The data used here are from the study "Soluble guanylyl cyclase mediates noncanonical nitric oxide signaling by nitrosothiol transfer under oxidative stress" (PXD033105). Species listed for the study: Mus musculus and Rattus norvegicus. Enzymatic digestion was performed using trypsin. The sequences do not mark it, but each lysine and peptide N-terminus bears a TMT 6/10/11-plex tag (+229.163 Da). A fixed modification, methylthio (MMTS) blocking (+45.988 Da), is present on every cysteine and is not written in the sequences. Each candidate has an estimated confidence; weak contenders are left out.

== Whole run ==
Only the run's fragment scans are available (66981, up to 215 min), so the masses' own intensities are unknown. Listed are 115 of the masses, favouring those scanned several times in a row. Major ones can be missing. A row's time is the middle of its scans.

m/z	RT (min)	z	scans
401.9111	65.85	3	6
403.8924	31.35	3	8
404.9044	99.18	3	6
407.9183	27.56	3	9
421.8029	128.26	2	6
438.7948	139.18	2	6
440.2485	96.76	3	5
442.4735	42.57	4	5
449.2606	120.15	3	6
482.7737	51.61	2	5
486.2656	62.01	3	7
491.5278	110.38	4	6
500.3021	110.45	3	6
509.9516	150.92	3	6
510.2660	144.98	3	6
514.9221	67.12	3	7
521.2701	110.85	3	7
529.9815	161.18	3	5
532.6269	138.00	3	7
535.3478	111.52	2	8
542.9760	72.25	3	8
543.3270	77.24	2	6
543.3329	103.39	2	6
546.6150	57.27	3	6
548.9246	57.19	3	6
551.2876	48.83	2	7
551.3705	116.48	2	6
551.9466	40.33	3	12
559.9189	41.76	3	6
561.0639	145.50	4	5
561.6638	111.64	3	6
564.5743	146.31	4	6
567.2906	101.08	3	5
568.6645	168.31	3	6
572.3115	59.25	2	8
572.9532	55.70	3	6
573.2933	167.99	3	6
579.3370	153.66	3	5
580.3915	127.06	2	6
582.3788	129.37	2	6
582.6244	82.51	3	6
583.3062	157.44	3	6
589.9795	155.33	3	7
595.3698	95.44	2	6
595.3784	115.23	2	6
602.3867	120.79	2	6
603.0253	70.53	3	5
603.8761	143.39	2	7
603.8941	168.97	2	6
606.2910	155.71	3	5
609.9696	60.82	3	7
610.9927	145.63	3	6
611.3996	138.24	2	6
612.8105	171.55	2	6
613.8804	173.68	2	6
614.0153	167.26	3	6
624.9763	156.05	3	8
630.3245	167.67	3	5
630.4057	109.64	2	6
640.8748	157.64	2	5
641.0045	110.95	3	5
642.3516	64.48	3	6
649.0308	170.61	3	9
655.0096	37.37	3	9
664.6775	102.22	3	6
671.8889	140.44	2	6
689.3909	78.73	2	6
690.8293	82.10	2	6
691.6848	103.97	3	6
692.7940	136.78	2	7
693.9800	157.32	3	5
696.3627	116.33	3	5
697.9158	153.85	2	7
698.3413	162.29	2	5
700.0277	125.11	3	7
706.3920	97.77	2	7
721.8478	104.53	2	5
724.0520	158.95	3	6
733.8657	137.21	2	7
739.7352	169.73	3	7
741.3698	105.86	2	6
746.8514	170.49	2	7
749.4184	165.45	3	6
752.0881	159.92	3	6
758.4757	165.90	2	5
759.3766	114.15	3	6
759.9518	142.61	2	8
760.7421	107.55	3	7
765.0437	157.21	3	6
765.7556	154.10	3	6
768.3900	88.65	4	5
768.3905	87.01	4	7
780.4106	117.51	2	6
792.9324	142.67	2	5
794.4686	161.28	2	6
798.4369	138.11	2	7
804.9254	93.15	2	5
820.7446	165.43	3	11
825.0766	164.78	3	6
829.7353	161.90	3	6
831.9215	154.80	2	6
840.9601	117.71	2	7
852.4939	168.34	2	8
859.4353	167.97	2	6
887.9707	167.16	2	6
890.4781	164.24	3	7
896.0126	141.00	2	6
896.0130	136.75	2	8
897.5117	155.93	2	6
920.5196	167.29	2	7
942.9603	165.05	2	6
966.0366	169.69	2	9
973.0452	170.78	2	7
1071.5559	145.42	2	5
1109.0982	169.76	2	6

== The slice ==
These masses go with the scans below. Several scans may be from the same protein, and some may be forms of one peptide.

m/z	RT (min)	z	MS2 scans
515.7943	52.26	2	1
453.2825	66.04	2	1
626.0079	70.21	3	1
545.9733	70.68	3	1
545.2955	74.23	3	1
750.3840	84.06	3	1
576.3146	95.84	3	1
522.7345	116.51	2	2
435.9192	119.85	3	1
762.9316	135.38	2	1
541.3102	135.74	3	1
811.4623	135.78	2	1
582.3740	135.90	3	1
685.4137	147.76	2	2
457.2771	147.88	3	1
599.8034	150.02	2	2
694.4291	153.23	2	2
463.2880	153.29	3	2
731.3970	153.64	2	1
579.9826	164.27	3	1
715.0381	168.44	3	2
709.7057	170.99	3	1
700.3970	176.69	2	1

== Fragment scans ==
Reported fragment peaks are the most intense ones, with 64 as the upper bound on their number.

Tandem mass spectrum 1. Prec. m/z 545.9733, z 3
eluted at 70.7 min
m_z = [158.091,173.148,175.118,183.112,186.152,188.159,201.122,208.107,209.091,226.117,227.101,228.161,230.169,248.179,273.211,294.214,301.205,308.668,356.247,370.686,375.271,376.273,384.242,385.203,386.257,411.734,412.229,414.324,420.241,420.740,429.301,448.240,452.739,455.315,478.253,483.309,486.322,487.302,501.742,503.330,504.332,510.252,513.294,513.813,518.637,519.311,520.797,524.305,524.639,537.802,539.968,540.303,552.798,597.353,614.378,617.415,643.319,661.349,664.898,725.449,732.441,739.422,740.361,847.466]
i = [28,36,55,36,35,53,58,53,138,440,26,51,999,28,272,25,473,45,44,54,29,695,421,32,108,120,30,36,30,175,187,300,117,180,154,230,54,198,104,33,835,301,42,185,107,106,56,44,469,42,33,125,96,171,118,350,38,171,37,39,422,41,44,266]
Rank 1: unknown

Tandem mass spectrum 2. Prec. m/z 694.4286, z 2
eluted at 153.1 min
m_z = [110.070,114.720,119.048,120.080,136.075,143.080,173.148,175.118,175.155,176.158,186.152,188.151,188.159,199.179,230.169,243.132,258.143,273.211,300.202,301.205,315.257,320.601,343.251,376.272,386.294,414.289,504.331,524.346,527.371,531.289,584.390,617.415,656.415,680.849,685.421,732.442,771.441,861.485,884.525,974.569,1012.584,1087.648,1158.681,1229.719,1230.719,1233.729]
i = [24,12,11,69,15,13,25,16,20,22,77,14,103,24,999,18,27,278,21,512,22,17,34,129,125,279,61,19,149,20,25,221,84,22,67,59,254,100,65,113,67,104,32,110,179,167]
Rank 1: AILEDLQK (confidence 0.98)
Peak labels: 230.17 is whole tag, 243.13 is LE internal, 273.21 is a1, 301.21 is b1, 376.27 is y1, 386.29 is a2, 414.29 is b2, 504.33 is y2, 527.37 is b3, 617.42 is y3, 656.42 is b4, 685.42 is precursor-H2O 2+, 732.44 is y4, 771.44 is b5, 861.49 is y5, 884.53 is b6, 974.57 is y6, 1012.58 is b7, 1087.65 is y7

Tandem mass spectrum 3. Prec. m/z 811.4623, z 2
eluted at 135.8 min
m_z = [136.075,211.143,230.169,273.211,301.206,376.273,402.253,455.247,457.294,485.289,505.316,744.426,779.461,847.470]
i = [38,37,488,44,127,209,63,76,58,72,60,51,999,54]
Rank 1: ATM(ox)LIENVEK (confidence 0.99)
Peak labels: 230.17 is whole tag, 273.21 is a1, 301.21 is b1, 376.27 is y1, 402.25 is b2, 485.29 is b3-CH4SO, 505.32 is y2, 779.46 is precursor-CH4SO 2+, 847.47 is y5

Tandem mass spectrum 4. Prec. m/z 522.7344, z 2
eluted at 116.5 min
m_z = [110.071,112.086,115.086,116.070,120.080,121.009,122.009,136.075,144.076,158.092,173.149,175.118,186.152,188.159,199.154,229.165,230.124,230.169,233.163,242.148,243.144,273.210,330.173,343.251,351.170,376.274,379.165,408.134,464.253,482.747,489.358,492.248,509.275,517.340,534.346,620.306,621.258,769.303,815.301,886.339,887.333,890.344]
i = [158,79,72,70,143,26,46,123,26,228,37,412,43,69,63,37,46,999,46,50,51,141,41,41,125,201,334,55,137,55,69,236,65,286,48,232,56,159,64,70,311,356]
Rank 1: none found

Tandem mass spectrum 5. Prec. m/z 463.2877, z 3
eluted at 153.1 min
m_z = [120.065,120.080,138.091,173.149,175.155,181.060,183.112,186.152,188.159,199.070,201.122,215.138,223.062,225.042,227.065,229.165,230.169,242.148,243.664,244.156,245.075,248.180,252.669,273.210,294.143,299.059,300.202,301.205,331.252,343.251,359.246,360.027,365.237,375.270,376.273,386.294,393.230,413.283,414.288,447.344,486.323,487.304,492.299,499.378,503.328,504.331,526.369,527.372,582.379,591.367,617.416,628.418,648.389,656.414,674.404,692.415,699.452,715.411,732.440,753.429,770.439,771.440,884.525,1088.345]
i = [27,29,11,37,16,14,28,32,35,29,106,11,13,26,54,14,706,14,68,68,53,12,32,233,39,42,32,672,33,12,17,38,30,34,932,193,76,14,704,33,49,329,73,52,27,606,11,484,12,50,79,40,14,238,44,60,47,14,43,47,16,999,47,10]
The same neutral mass as scan 2, in a different charge state and at about the same time. Recurring here: that scan's b3, b4, b5, b6, y1, y2, y3 and y4.
Rank 1: AILEDLQK (confidence 0.98)
Peak labels: 227.07 is ED-H2O internal, 230.17 is whole tag, 242.15 is LQ internal, 244.16 is y2-NH3 2+, 245.08 is ED internal, 252.67 is y2 2+, 273.21 is a1, 301.21 is b1, 359.25 is y1-NH3, 376.27 is y1, 386.29 is a2, 414.29 is b2, 486.32 is y2-H2O, 487.30 is y2-NH3, 499.38 is a3, 504.33 is y2, 527.37 is b3, 617.42 is y3, 628.42 is a4, 656.41 is b4, 715.41 is y4-NH3, 732.44 is y4, 753.43 is b5-H2O, 771.44 is b5, 884.53 is b6

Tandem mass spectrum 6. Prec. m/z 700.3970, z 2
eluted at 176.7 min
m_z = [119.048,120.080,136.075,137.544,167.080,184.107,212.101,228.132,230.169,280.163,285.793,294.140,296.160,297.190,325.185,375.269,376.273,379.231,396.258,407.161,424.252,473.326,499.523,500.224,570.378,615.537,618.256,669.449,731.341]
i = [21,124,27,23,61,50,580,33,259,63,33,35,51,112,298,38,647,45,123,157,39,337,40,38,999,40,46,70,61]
Rank 1: no confident match

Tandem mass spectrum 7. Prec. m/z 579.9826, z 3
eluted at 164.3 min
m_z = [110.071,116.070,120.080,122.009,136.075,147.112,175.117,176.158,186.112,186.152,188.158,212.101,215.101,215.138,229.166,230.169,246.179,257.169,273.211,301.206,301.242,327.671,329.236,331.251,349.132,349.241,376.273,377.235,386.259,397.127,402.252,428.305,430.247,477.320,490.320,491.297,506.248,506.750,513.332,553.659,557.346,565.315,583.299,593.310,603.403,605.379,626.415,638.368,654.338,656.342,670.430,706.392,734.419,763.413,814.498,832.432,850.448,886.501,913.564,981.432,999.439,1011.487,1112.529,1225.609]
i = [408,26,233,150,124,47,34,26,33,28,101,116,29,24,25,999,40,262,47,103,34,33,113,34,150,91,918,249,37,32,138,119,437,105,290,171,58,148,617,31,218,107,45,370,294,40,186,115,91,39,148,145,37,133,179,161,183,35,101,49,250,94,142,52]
Rank 1: AEYLGSCLLHK (confidence 0.99)
Peak labels: 110.07 is imm. H, 136.08 is imm. Y, 230.17 is whole tag, 257.17 is y2 2+, 273.21 is a1, 301.21 is b1, 376.27 is y1, 402.25 is a2, 430.25 is b2, 513.33 is y2, 565.32 is a3, 593.31 is b3, 626.42 is y3, 706.39 is b4, 763.41 is b5, 832.43 is b6-H2O, 850.45 is b6, 981.43 is b7-H2O, 999.44 is b7, 1112.53 is b8, 1225.61 is b9

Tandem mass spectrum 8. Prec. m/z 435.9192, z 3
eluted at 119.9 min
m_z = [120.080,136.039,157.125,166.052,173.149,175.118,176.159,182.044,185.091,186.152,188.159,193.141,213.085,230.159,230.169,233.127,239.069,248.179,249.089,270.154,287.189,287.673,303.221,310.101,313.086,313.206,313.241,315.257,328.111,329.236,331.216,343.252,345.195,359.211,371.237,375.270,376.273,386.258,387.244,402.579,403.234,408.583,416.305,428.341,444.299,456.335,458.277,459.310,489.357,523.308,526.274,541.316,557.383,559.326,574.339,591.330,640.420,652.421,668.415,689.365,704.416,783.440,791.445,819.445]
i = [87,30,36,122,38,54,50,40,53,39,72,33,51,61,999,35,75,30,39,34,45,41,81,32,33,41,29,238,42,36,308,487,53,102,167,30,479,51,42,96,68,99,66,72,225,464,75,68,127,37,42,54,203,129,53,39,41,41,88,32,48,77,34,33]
Rank 1: LLPDDM(ox)K (confidence 0.99)
Peak labels: 230.17 is whole tag, 315.26 is a1, 328.11 is PDD internal, 343.25 is b1, 376.27 is y1, 428.34 is a2, 456.34 is b2, 459.31 is y2-CH4SO, 523.31 is y2, 574.34 is y3-CH4SO, 640.42 is a4, 668.42 is b4, 689.37 is y4-CH4SO, 783.44 is b5

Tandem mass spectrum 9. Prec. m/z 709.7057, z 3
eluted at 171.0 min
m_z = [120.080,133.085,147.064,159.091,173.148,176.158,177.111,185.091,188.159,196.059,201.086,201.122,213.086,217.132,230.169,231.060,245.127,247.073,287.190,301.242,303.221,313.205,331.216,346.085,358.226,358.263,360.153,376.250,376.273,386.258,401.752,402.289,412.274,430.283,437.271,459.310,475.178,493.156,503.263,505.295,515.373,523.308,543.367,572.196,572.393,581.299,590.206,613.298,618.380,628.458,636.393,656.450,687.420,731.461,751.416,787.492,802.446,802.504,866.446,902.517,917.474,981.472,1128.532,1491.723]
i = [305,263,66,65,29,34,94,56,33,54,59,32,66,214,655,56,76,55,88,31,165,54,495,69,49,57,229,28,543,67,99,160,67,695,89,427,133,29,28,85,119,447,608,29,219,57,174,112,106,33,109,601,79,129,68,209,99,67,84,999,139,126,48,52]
Rank 1: TVILMDPFDDDLM(ox)K (confidence 0.99)
Peak labels: 120.08 is imm. F, 185.09 is DP-CO internal, 213.09 is DP internal, 217.13 is PF-CO internal, 230.17 is whole tag, 231.06 is DD internal, 245.13 is PF internal, 247.07 is MD internal, 303.22 is a1, 331.22 is b1, 346.09 is DDD internal, 358.26 is y1-H2O, 360.15 is LMD internal, 376.27 is y1, 402.29 is a2, 412.27 is b2-H2O, 430.28 is b2, 459.31 is y2-CH4SO, 475.18 is DPFD internal, 493.16 is FDDD internal, 505.30 is y2-H2O, 515.37 is a3, 523.31 is y2, 543.37 is b3, 572.39 is y3-CH4SO, 581.30 is y8-CH4SO 2+, 590.21 is PFDDD internal, 613.30 is y8 2+, 618.38 is y3-H2O, 628.46 is a4, 636.39 is y3, 656.45 is b4, 687.42 is y4-CH4SO, 751.42 is y4, 787.49 is b5, 802.45 is y5-CH4SO, 866.45 is y5, 902.52 is b6, 917.47 is y6-CH4SO, 981.47 is y6, 1128.53 is y7, 1491.72 is b11

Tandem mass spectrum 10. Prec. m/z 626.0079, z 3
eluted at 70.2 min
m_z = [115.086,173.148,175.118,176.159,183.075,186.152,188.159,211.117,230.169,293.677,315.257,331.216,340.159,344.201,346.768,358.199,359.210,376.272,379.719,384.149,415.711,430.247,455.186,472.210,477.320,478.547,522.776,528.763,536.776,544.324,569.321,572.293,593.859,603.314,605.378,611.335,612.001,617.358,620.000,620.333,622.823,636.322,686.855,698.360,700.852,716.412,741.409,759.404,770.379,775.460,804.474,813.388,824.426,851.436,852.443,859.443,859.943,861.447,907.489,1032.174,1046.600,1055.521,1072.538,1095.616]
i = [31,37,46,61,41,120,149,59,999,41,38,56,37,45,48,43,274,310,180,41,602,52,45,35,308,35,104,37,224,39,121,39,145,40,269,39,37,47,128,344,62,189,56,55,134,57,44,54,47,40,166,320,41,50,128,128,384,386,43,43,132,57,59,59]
Rank 1: EAREDLEAQQTK (confidence 0.99)
Peak labels: 230.17 is whole tag, 293.68 is b3 2+, 331.22 is a1, 358.20 is b4 2+, 359.21 is b1, 376.27 is y1, 415.71 is b5 2+, 430.25 is b2, 472.21 is ARED internal, 477.32 is y2, 536.78 is b7 2+, 569.32 is b3-NH3, 572.29 is b8 2+, 605.38 is y3, 620.00 is precursor-H2O 3+, 620.33 is precursor-NH3 3+, 636.32 is b9 2+, 698.36 is b4-NH3, 716.41 is y4-NH3, 759.40 is y11 2+, 804.47 is y5, 813.39 is b5-NH3, 1046.60 is y7, 1055.52 is b7-NH3, 1072.54 is b7

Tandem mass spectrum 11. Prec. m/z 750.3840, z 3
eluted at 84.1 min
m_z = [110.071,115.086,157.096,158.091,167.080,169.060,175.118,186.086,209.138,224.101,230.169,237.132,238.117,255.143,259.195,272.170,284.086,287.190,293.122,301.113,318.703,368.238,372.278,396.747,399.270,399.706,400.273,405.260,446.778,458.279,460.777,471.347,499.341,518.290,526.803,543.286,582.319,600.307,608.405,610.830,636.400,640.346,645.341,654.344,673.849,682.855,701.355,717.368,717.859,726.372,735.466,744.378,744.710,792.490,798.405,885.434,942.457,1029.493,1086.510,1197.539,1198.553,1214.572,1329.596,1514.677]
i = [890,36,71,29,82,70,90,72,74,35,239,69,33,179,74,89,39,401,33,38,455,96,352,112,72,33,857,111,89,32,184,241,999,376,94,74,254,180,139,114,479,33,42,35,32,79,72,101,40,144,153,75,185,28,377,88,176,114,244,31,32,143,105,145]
Rank 1: GLVHVGQDQGSGSPTGPSSPR (confidence 0.99)
Peak labels: 110.07 is imm. H, 157.10 is VG internal, 158.09 is y1-NH3, 175.12 is y1, 186.09 is GQ internal, 209.14 is VH-CO internal, 230.17 is whole tag, 237.13 is VH internal, 255.14 is y2-NH3, 259.20 is a1, 272.17 is y2, 287.19 is b1, 301.11 is GQD internal, 318.70 is b4 2+, 368.24 is b5 2+, 372.28 is a2, 396.75 is b6 2+, 399.71 is y8 2+, 400.27 is b2, 460.78 is b7 2+, 471.35 is a3, 499.34 is b3, 518.29 is b8 2+, 543.29 is y5, 582.32 is b9 2+, 600.31 is y6, 608.41 is a4, 610.83 is b10 2+, 636.40 is b4, 645.34 is b11-H2O 2+, 654.34 is b11 2+, 673.85 is b12-H2O 2+, 682.86 is b12 2+, 701.36 is y7, 717.37 is b13-H2O 2+, 717.86 is b13-NH3 2+, 726.37 is b13 2+, 735.47 is b5, 744.38 is precursor-H2O 3+, 744.71 is precursor-NH3 3+, 792.49 is b6, 798.41 is y8, 885.43 is y9, 942.46 is y10, 1029.49 is y11, 1086.51 is y12, 1197.54 is y13-NH3, 1198.55 is y13-NH3 isotope, 1214.57 is y13, 1329.60 is y14, 1514.68 is y16

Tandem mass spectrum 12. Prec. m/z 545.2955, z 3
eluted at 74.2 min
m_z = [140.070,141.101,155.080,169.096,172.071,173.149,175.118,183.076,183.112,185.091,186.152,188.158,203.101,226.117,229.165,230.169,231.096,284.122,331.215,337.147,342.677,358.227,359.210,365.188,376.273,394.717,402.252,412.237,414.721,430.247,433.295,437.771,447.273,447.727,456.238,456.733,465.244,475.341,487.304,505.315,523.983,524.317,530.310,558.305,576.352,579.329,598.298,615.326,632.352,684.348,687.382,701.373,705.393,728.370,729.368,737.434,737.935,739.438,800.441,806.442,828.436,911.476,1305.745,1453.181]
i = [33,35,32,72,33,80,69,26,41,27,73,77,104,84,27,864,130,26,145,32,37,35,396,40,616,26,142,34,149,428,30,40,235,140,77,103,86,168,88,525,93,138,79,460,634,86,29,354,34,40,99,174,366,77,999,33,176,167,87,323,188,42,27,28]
Rank 1: EAQGNVTEAEK (confidence 0.99)
Peak labels: 172.07 is GN internal, 203.10 is TE-CO internal, 230.17 is whole tag, 231.10 is TE internal, 331.22 is a1, 359.21 is b1, 376.27 is y1, 394.72 is y5-H2O 2+, 402.25 is a2, 412.24 is b2-H2O, 430.25 is b2, 487.30 is y2-H2O, 505.32 is y2, 530.31 is a3, 558.31 is b3, 576.35 is y3, 598.30 is b4-NH3, 615.33 is b4, 687.38 is y4-H2O, 701.37 is a5, 705.39 is y4, 729.37 is b5, 800.44 is a6, 806.44 is y5, 828.44 is b6, 911.48 is b7-H2O

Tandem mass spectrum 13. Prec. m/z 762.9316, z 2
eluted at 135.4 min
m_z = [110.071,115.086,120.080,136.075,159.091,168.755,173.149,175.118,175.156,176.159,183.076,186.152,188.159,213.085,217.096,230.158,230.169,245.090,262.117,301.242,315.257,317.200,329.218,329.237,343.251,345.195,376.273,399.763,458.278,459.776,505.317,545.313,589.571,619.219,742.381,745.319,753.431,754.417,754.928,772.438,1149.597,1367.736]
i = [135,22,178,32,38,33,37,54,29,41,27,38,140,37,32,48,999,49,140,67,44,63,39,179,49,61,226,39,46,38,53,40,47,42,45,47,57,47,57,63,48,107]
Rank 1: VESNLTFEK (confidence 0.99)
Peak labels: 120.08 is imm. F, 230.17 is whole tag, 301.24 is a1, 329.24 is b1, 376.27 is y1, 458.28 is b2, 505.32 is y2, 545.31 is b3, 753.43 is y4, 754.42 is precursor-NH3 2+, 772.44 is b5, 1149.60 is b8

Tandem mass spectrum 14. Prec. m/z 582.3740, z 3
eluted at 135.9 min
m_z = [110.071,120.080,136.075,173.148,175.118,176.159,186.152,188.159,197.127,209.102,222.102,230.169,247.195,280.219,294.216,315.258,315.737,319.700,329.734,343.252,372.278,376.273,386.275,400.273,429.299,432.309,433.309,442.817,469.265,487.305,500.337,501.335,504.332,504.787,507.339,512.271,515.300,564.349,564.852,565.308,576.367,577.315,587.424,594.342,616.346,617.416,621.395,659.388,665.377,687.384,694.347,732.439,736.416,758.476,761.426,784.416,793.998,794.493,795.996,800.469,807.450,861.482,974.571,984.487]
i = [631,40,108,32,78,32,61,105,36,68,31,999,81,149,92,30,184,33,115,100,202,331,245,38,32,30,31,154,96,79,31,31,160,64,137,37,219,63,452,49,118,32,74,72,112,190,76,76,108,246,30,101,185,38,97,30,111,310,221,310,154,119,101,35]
Relative to scan 2, the neutral mass is about 357.26 Da heavier. The peaks in common include scan 2's y1, y2, y3, y4, y5 and y6.
Rank 1: KAILEDLQK (confidence 0.99)
Peak labels: 230.17 is whole tag, 294.22 is b1 2+, 329.73 is b2 2+, 376.27 is y1, 386.28 is b3 2+, 442.82 is b4 2+, 487.31 is y2-NH3, 504.33 is y2, 507.34 is b5 2+, 564.85 is b6 2+, 576.37 is precursor-H2O 3+, 587.42 is b1, 617.42 is y3, 621.40 is b7 2+, 732.44 is y4, 861.48 is y5, 974.57 is y6

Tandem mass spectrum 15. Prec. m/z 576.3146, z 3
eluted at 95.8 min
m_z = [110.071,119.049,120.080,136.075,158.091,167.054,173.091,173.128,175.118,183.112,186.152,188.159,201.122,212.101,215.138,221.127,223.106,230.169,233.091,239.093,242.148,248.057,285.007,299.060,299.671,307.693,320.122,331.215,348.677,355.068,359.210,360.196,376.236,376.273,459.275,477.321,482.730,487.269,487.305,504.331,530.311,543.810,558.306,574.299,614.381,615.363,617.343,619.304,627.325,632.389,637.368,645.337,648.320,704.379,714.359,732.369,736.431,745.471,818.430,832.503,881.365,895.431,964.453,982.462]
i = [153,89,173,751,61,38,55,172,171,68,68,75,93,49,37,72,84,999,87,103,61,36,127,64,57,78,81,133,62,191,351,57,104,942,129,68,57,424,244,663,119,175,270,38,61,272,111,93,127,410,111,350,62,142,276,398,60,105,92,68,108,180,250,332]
Rank 1: EQASSYSLQQK (confidence 0.99)
Peak labels: 136.08 is imm. Y, 173.13 is SL-CO internal, 183.11 is SL-H2O internal, 201.12 is SL internal, 230.17 is whole tag, 242.15 is LQ internal, 331.22 is a1, 359.21 is b1, 376.27 is y1, 459.28 is a2, 487.27 is b2, 487.31 is y2-NH3, 504.33 is y2, 530.31 is a3, 558.31 is b3, 614.38 is y3-H2O, 615.36 is y3-NH3, 617.34 is a4, 627.33 is b4-H2O, 632.39 is y3, 645.34 is b4, 714.36 is b5-H2O, 732.37 is b5, 745.47 is y4, 832.50 is y5, 895.43 is b6, 964.45 is b7-H2O, 982.46 is b7
Further peaks fit a co-eluting peptide: GM(ox)GGAM(ox)DLVSSSK (3+, m/z 577.30): 619.30 is b5, 637.37 is y4, 736.43 is y5, 881.37 is b7

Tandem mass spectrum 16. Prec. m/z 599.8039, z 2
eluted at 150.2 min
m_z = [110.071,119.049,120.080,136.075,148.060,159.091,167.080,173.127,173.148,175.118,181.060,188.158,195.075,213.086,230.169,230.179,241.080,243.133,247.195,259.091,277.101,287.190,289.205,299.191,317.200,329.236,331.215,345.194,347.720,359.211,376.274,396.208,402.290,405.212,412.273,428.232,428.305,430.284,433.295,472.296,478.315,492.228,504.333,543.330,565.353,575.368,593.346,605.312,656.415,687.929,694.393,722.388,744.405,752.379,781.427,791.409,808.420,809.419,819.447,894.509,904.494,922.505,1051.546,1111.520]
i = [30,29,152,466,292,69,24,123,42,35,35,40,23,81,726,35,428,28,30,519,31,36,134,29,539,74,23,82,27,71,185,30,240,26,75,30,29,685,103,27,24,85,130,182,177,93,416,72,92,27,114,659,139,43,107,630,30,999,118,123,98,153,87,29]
Rank 1: SLYESIEE (confidence 0.99)
Peak labels: 136.08 is imm. Y, 148.06 is y1, 230.17 is whole tag, 243.13 is IE internal, 259.09 is y2-H2O, 277.10 is y2, 289.21 is a1, 317.20 is b1, 402.29 is a2, 412.27 is b2-H2O, 430.28 is b2, 565.35 is a3, 593.35 is b3, 694.39 is a4, 722.39 is b4, 781.43 is a5, 791.41 is b5-H2O, 809.42 is b5, 894.51 is a6, 904.49 is b6-H2O, 922.51 is b6, 1051.55 is b7

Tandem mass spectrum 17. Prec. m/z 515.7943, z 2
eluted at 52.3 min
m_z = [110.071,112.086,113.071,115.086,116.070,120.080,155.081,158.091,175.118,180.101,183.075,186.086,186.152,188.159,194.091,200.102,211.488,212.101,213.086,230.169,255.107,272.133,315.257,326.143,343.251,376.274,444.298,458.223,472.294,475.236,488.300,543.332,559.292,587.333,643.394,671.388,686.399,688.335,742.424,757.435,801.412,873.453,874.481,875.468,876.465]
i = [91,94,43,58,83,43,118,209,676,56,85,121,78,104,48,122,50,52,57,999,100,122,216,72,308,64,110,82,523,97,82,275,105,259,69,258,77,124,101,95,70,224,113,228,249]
Rank 1: LEAQANR (confidence 0.99)
Peak labels: 112.09 is imm. R-NH3, 158.09 is y1-NH3, 175.12 is y1, 186.09 is AN internal, 200.10 is AQ internal, 230.17 is whole tag, 272.13 is y2-NH3, 315.26 is a1, 343.25 is b1, 444.30 is a2, 472.29 is b2, 543.33 is b3, 559.29 is y5, 643.39 is a4, 671.39 is b4, 688.34 is y6, 742.42 is b5

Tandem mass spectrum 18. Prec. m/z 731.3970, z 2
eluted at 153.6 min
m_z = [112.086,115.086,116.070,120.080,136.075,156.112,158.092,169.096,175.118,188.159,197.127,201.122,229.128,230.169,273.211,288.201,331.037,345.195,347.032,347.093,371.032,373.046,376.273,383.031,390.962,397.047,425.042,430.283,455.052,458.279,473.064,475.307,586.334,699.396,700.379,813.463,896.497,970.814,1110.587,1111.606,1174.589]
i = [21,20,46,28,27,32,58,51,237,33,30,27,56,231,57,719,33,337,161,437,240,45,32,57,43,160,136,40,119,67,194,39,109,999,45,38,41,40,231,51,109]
Rank 1: DLQNLM(ox)VDLR (confidence 0.99)
Peak labels: 112.09 is imm. R-NH3, 158.09 is y1-NH3, 175.12 is y1, 230.17 is whole tag, 288.20 is y2, 345.20 is b1, 430.28 is a2, 458.28 is b2, 586.33 is b3, 699.40 is precursor-CH4SO 2+, 700.38 is b4, 813.46 is b5, 896.50 is b6-CH4SO, 1110.59 is b8-CH4SO, 1174.59 is b8

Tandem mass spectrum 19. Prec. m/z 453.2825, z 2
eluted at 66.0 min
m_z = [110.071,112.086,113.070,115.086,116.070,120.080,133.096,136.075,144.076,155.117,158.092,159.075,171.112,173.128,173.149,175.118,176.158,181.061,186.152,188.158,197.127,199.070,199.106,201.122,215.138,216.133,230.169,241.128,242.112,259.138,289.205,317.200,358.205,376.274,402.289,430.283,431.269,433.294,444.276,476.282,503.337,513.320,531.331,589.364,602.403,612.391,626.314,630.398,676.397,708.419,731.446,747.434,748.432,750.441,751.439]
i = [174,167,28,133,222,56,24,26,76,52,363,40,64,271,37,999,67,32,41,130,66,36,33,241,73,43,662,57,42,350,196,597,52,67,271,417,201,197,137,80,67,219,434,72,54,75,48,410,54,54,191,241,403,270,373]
Rank 1: unidentified

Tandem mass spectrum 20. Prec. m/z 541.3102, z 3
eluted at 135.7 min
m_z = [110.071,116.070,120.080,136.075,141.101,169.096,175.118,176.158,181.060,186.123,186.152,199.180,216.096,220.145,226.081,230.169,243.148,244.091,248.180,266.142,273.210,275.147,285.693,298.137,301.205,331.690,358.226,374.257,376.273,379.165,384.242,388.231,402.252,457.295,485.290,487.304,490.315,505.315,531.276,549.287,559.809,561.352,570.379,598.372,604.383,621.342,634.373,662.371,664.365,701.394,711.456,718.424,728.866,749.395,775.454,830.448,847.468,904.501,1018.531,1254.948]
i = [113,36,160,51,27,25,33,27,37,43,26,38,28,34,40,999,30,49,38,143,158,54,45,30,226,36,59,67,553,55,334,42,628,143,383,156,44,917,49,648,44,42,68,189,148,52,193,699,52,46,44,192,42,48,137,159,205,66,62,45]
The same neutral mass as scan 3, at another charge and at about the same time. Shared peaks include that scan's b1, b2, y1, y2 and y5.
Rank 1: ATM(ox)LIENVEK (confidence 0.99)
Peak labels: 216.10 is EN-CO internal, 226.08 is EN-H2O internal, 230.17 is whole tag, 244.09 is EN internal, 273.21 is a1, 301.21 is b1, 374.26 is a2, 376.27 is y1, 384.24 is b2-H2O, 402.25 is b2, 485.29 is b3-CH4SO, 487.30 is y2-H2O, 505.32 is y2, 531.28 is b3-H2O, 549.29 is b3, 598.37 is b4-CH4SO, 604.38 is y3, 634.37 is a4, 662.37 is b4, 701.39 is y4-NH3, 711.46 is b5-CH4SO, 718.42 is y4, 775.45 is b5, 847.47 is y5, 904.50 is b6, 1018.53 is b7

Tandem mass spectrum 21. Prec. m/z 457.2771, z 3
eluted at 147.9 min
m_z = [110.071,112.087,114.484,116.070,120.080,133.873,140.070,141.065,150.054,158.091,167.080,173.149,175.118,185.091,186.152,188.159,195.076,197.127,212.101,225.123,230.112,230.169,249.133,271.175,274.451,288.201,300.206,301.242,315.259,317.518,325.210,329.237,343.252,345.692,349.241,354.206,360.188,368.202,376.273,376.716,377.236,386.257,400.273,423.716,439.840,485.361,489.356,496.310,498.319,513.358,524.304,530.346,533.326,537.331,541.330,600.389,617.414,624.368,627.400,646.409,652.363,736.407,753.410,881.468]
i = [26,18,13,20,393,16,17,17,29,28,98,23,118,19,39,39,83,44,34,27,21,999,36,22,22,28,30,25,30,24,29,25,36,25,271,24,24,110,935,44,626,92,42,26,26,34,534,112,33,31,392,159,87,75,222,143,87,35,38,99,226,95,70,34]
Rank 1: FFQTQIK (confidence 0.99)
Peak labels: 120.08 is imm. F, 212.10 is QT-H2O internal, 230.11 is QT internal, 230.17 is whole tag, 349.24 is a1, 376.27 is y1, 377.24 is b1, 489.36 is y2, 496.31 is a2, 524.30 is b2, 600.39 is y3-NH3, 617.41 is y3, 624.37 is a3, 652.36 is b3, 753.41 is b4, 881.47 is b5
Further peaks fit a co-eluting peptide: VGFLPPPGK (3+, m/z 457.29): 386.26 is b2, 530.35 is y3, 533.33 is b3, 627.40 is y4, 646.41 is b4

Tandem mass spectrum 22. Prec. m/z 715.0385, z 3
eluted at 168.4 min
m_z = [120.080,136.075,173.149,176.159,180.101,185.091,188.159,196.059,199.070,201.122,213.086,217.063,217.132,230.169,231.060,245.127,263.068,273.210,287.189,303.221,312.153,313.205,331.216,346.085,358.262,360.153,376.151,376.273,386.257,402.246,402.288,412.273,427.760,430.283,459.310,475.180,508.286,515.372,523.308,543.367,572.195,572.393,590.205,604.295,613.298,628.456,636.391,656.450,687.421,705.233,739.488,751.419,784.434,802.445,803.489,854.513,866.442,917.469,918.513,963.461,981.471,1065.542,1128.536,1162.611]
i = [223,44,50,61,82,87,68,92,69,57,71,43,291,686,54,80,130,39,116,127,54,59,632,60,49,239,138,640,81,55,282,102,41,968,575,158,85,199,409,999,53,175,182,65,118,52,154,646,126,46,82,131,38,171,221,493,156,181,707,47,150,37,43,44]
Relative to scan 9, the neutral mass is about 16.00 Da heavier. The peaks in common include that scan's y1, y2, y3, y4, y5, y6, y7 and y8 2+. Shifted by that mass: that scan's b5 to 803.49, b6 to 918.51.
Rank 1: TVILM(ox)DPFDDDLM(ox)K (confidence 0.99)
Peak labels: 120.08 is imm. F, 185.09 is DP-CO internal, 213.09 is DP internal, 217.13 is PF-CO internal, 230.17 is whole tag, 231.06 is DD internal, 245.13 is PF internal, 263.07 is M(ox)D internal, 303.22 is a1, 331.22 is b1, 346.09 is DDD internal, 358.26 is y1-H2O, 360.15 is DPF internal, 376.15 is LM(ox)D internal, 376.27 is y1, 402.29 is a2, 412.27 is b2-H2O, 430.28 is b2, 459.31 is y2-CH4SO, 475.18 is DPFD internal, 515.37 is a3, 523.31 is y2, 543.37 is b3, 572.39 is y3-CH4SO, 590.21 is PFDDD internal, 604.30 is y8-H2O 2+, 613.30 is y8 2+, 628.46 is a4, 636.39 is y3, 656.45 is b4, 687.42 is y4-CH4SO, 739.49 is b5-CH4SO, 751.42 is y4, 802.45 is y5-CH4SO, 803.49 is b5, 854.51 is b6-CH4SO, 866.44 is y5, 917.47 is y6-CH4SO, 918.51 is b6, 963.46 is y6-H2O, 981.47 is y6, 1128.54 is y7

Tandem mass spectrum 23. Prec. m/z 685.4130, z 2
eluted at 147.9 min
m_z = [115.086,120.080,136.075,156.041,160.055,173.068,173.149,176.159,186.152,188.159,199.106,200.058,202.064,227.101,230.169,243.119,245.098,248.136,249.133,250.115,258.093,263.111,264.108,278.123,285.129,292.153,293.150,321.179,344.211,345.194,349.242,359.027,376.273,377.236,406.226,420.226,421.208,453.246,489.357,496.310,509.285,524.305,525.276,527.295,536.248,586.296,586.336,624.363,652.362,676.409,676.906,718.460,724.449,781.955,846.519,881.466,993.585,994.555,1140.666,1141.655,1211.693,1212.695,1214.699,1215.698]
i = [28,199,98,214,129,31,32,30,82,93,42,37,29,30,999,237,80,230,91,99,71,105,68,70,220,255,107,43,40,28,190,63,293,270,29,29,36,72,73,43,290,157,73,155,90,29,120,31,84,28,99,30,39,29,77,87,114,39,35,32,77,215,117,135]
The same neutral mass as scan 21, in a different charge state and at about the same time. The peaks in common include scan 21's b1, b2, b3, b5, y1 and y2.
Rank 1: FFQTQIK (confidence 0.99)
Peak labels: 120.08 is imm. F, 230.17 is whole tag, 349.24 is a1, 376.27 is y1, 377.24 is b1, 489.36 is y2, 496.31 is a2, 524.31 is b2, 624.36 is a3, 652.36 is b3, 676.41 is precursor-H2O 2+, 718.46 is y4, 846.52 is y5, 881.47 is b5, 993.59 is y6, 994.56 is b6

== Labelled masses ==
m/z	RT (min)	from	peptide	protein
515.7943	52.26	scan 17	LEAQANR	Ccdc51
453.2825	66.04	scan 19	no label	-
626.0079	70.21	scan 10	EAREDLEAQQTK	Ccdc51
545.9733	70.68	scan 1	no label	-
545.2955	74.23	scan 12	EAQGNVTEAEK	Ccdc51
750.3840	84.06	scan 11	GLVHVGQDQGSGSPTGPSSPR	Ccdc51
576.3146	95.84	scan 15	EQASSYSLQQK	Ccdc51
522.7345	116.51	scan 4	no label	-
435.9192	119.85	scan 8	LLPDDM(ox)K	Acsl5
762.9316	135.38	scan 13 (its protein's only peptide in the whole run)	VESNLTFEK	Serpinb9 (rests on one peptide)
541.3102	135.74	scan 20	ATM(ox)LIENVEK	Acsl5
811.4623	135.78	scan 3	ATM(ox)LIENVEK	Acsl5
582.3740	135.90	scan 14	KAILEDLQK	Acsl5
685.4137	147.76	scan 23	FFQTQIK	Acsl5
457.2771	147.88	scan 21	FFQTQIK	Acsl5
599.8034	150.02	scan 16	SLYESIEE	Acsl5
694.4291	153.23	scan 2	AILEDLQK	Acsl5 (or a close relative)
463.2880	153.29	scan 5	AILEDLQK	Acsl5 (or a close relative)
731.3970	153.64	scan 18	DLQNLM(ox)VDLR	Ccdc51
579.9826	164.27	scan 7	AEYLGSCLLHK	Acsl5
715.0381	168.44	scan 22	TVILM(ox)DPFDDDLM(ox)K	Acsl5
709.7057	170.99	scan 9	TVILMDPFDDDLM(ox)K	Acsl5
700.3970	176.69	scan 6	no label	-

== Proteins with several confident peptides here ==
- Scans 2, 3, 5, 7, 8, 9, 14, 16, 20, 21, 22 and 23: 8 peptides of Long-chain-fatty-acid--CoA ligase 5 (Acsl5, O88813, Rattus norvegicus). These scans cover residues 115-125, 191-200, 208-221, 335-341, 617-625 and 669-683 of its 683 residues. 1 of the peptides could also come from a close relative.
- Scans 10, 11, 12, 15, 17 and 18: 6 peptides of Mitochondrial potassium channel (Ccdc51, Q5PPN7, Rattus norvegicus). These scans cover residues 97-107, 118-129, 250-291 and 377-383 of its 410 residues.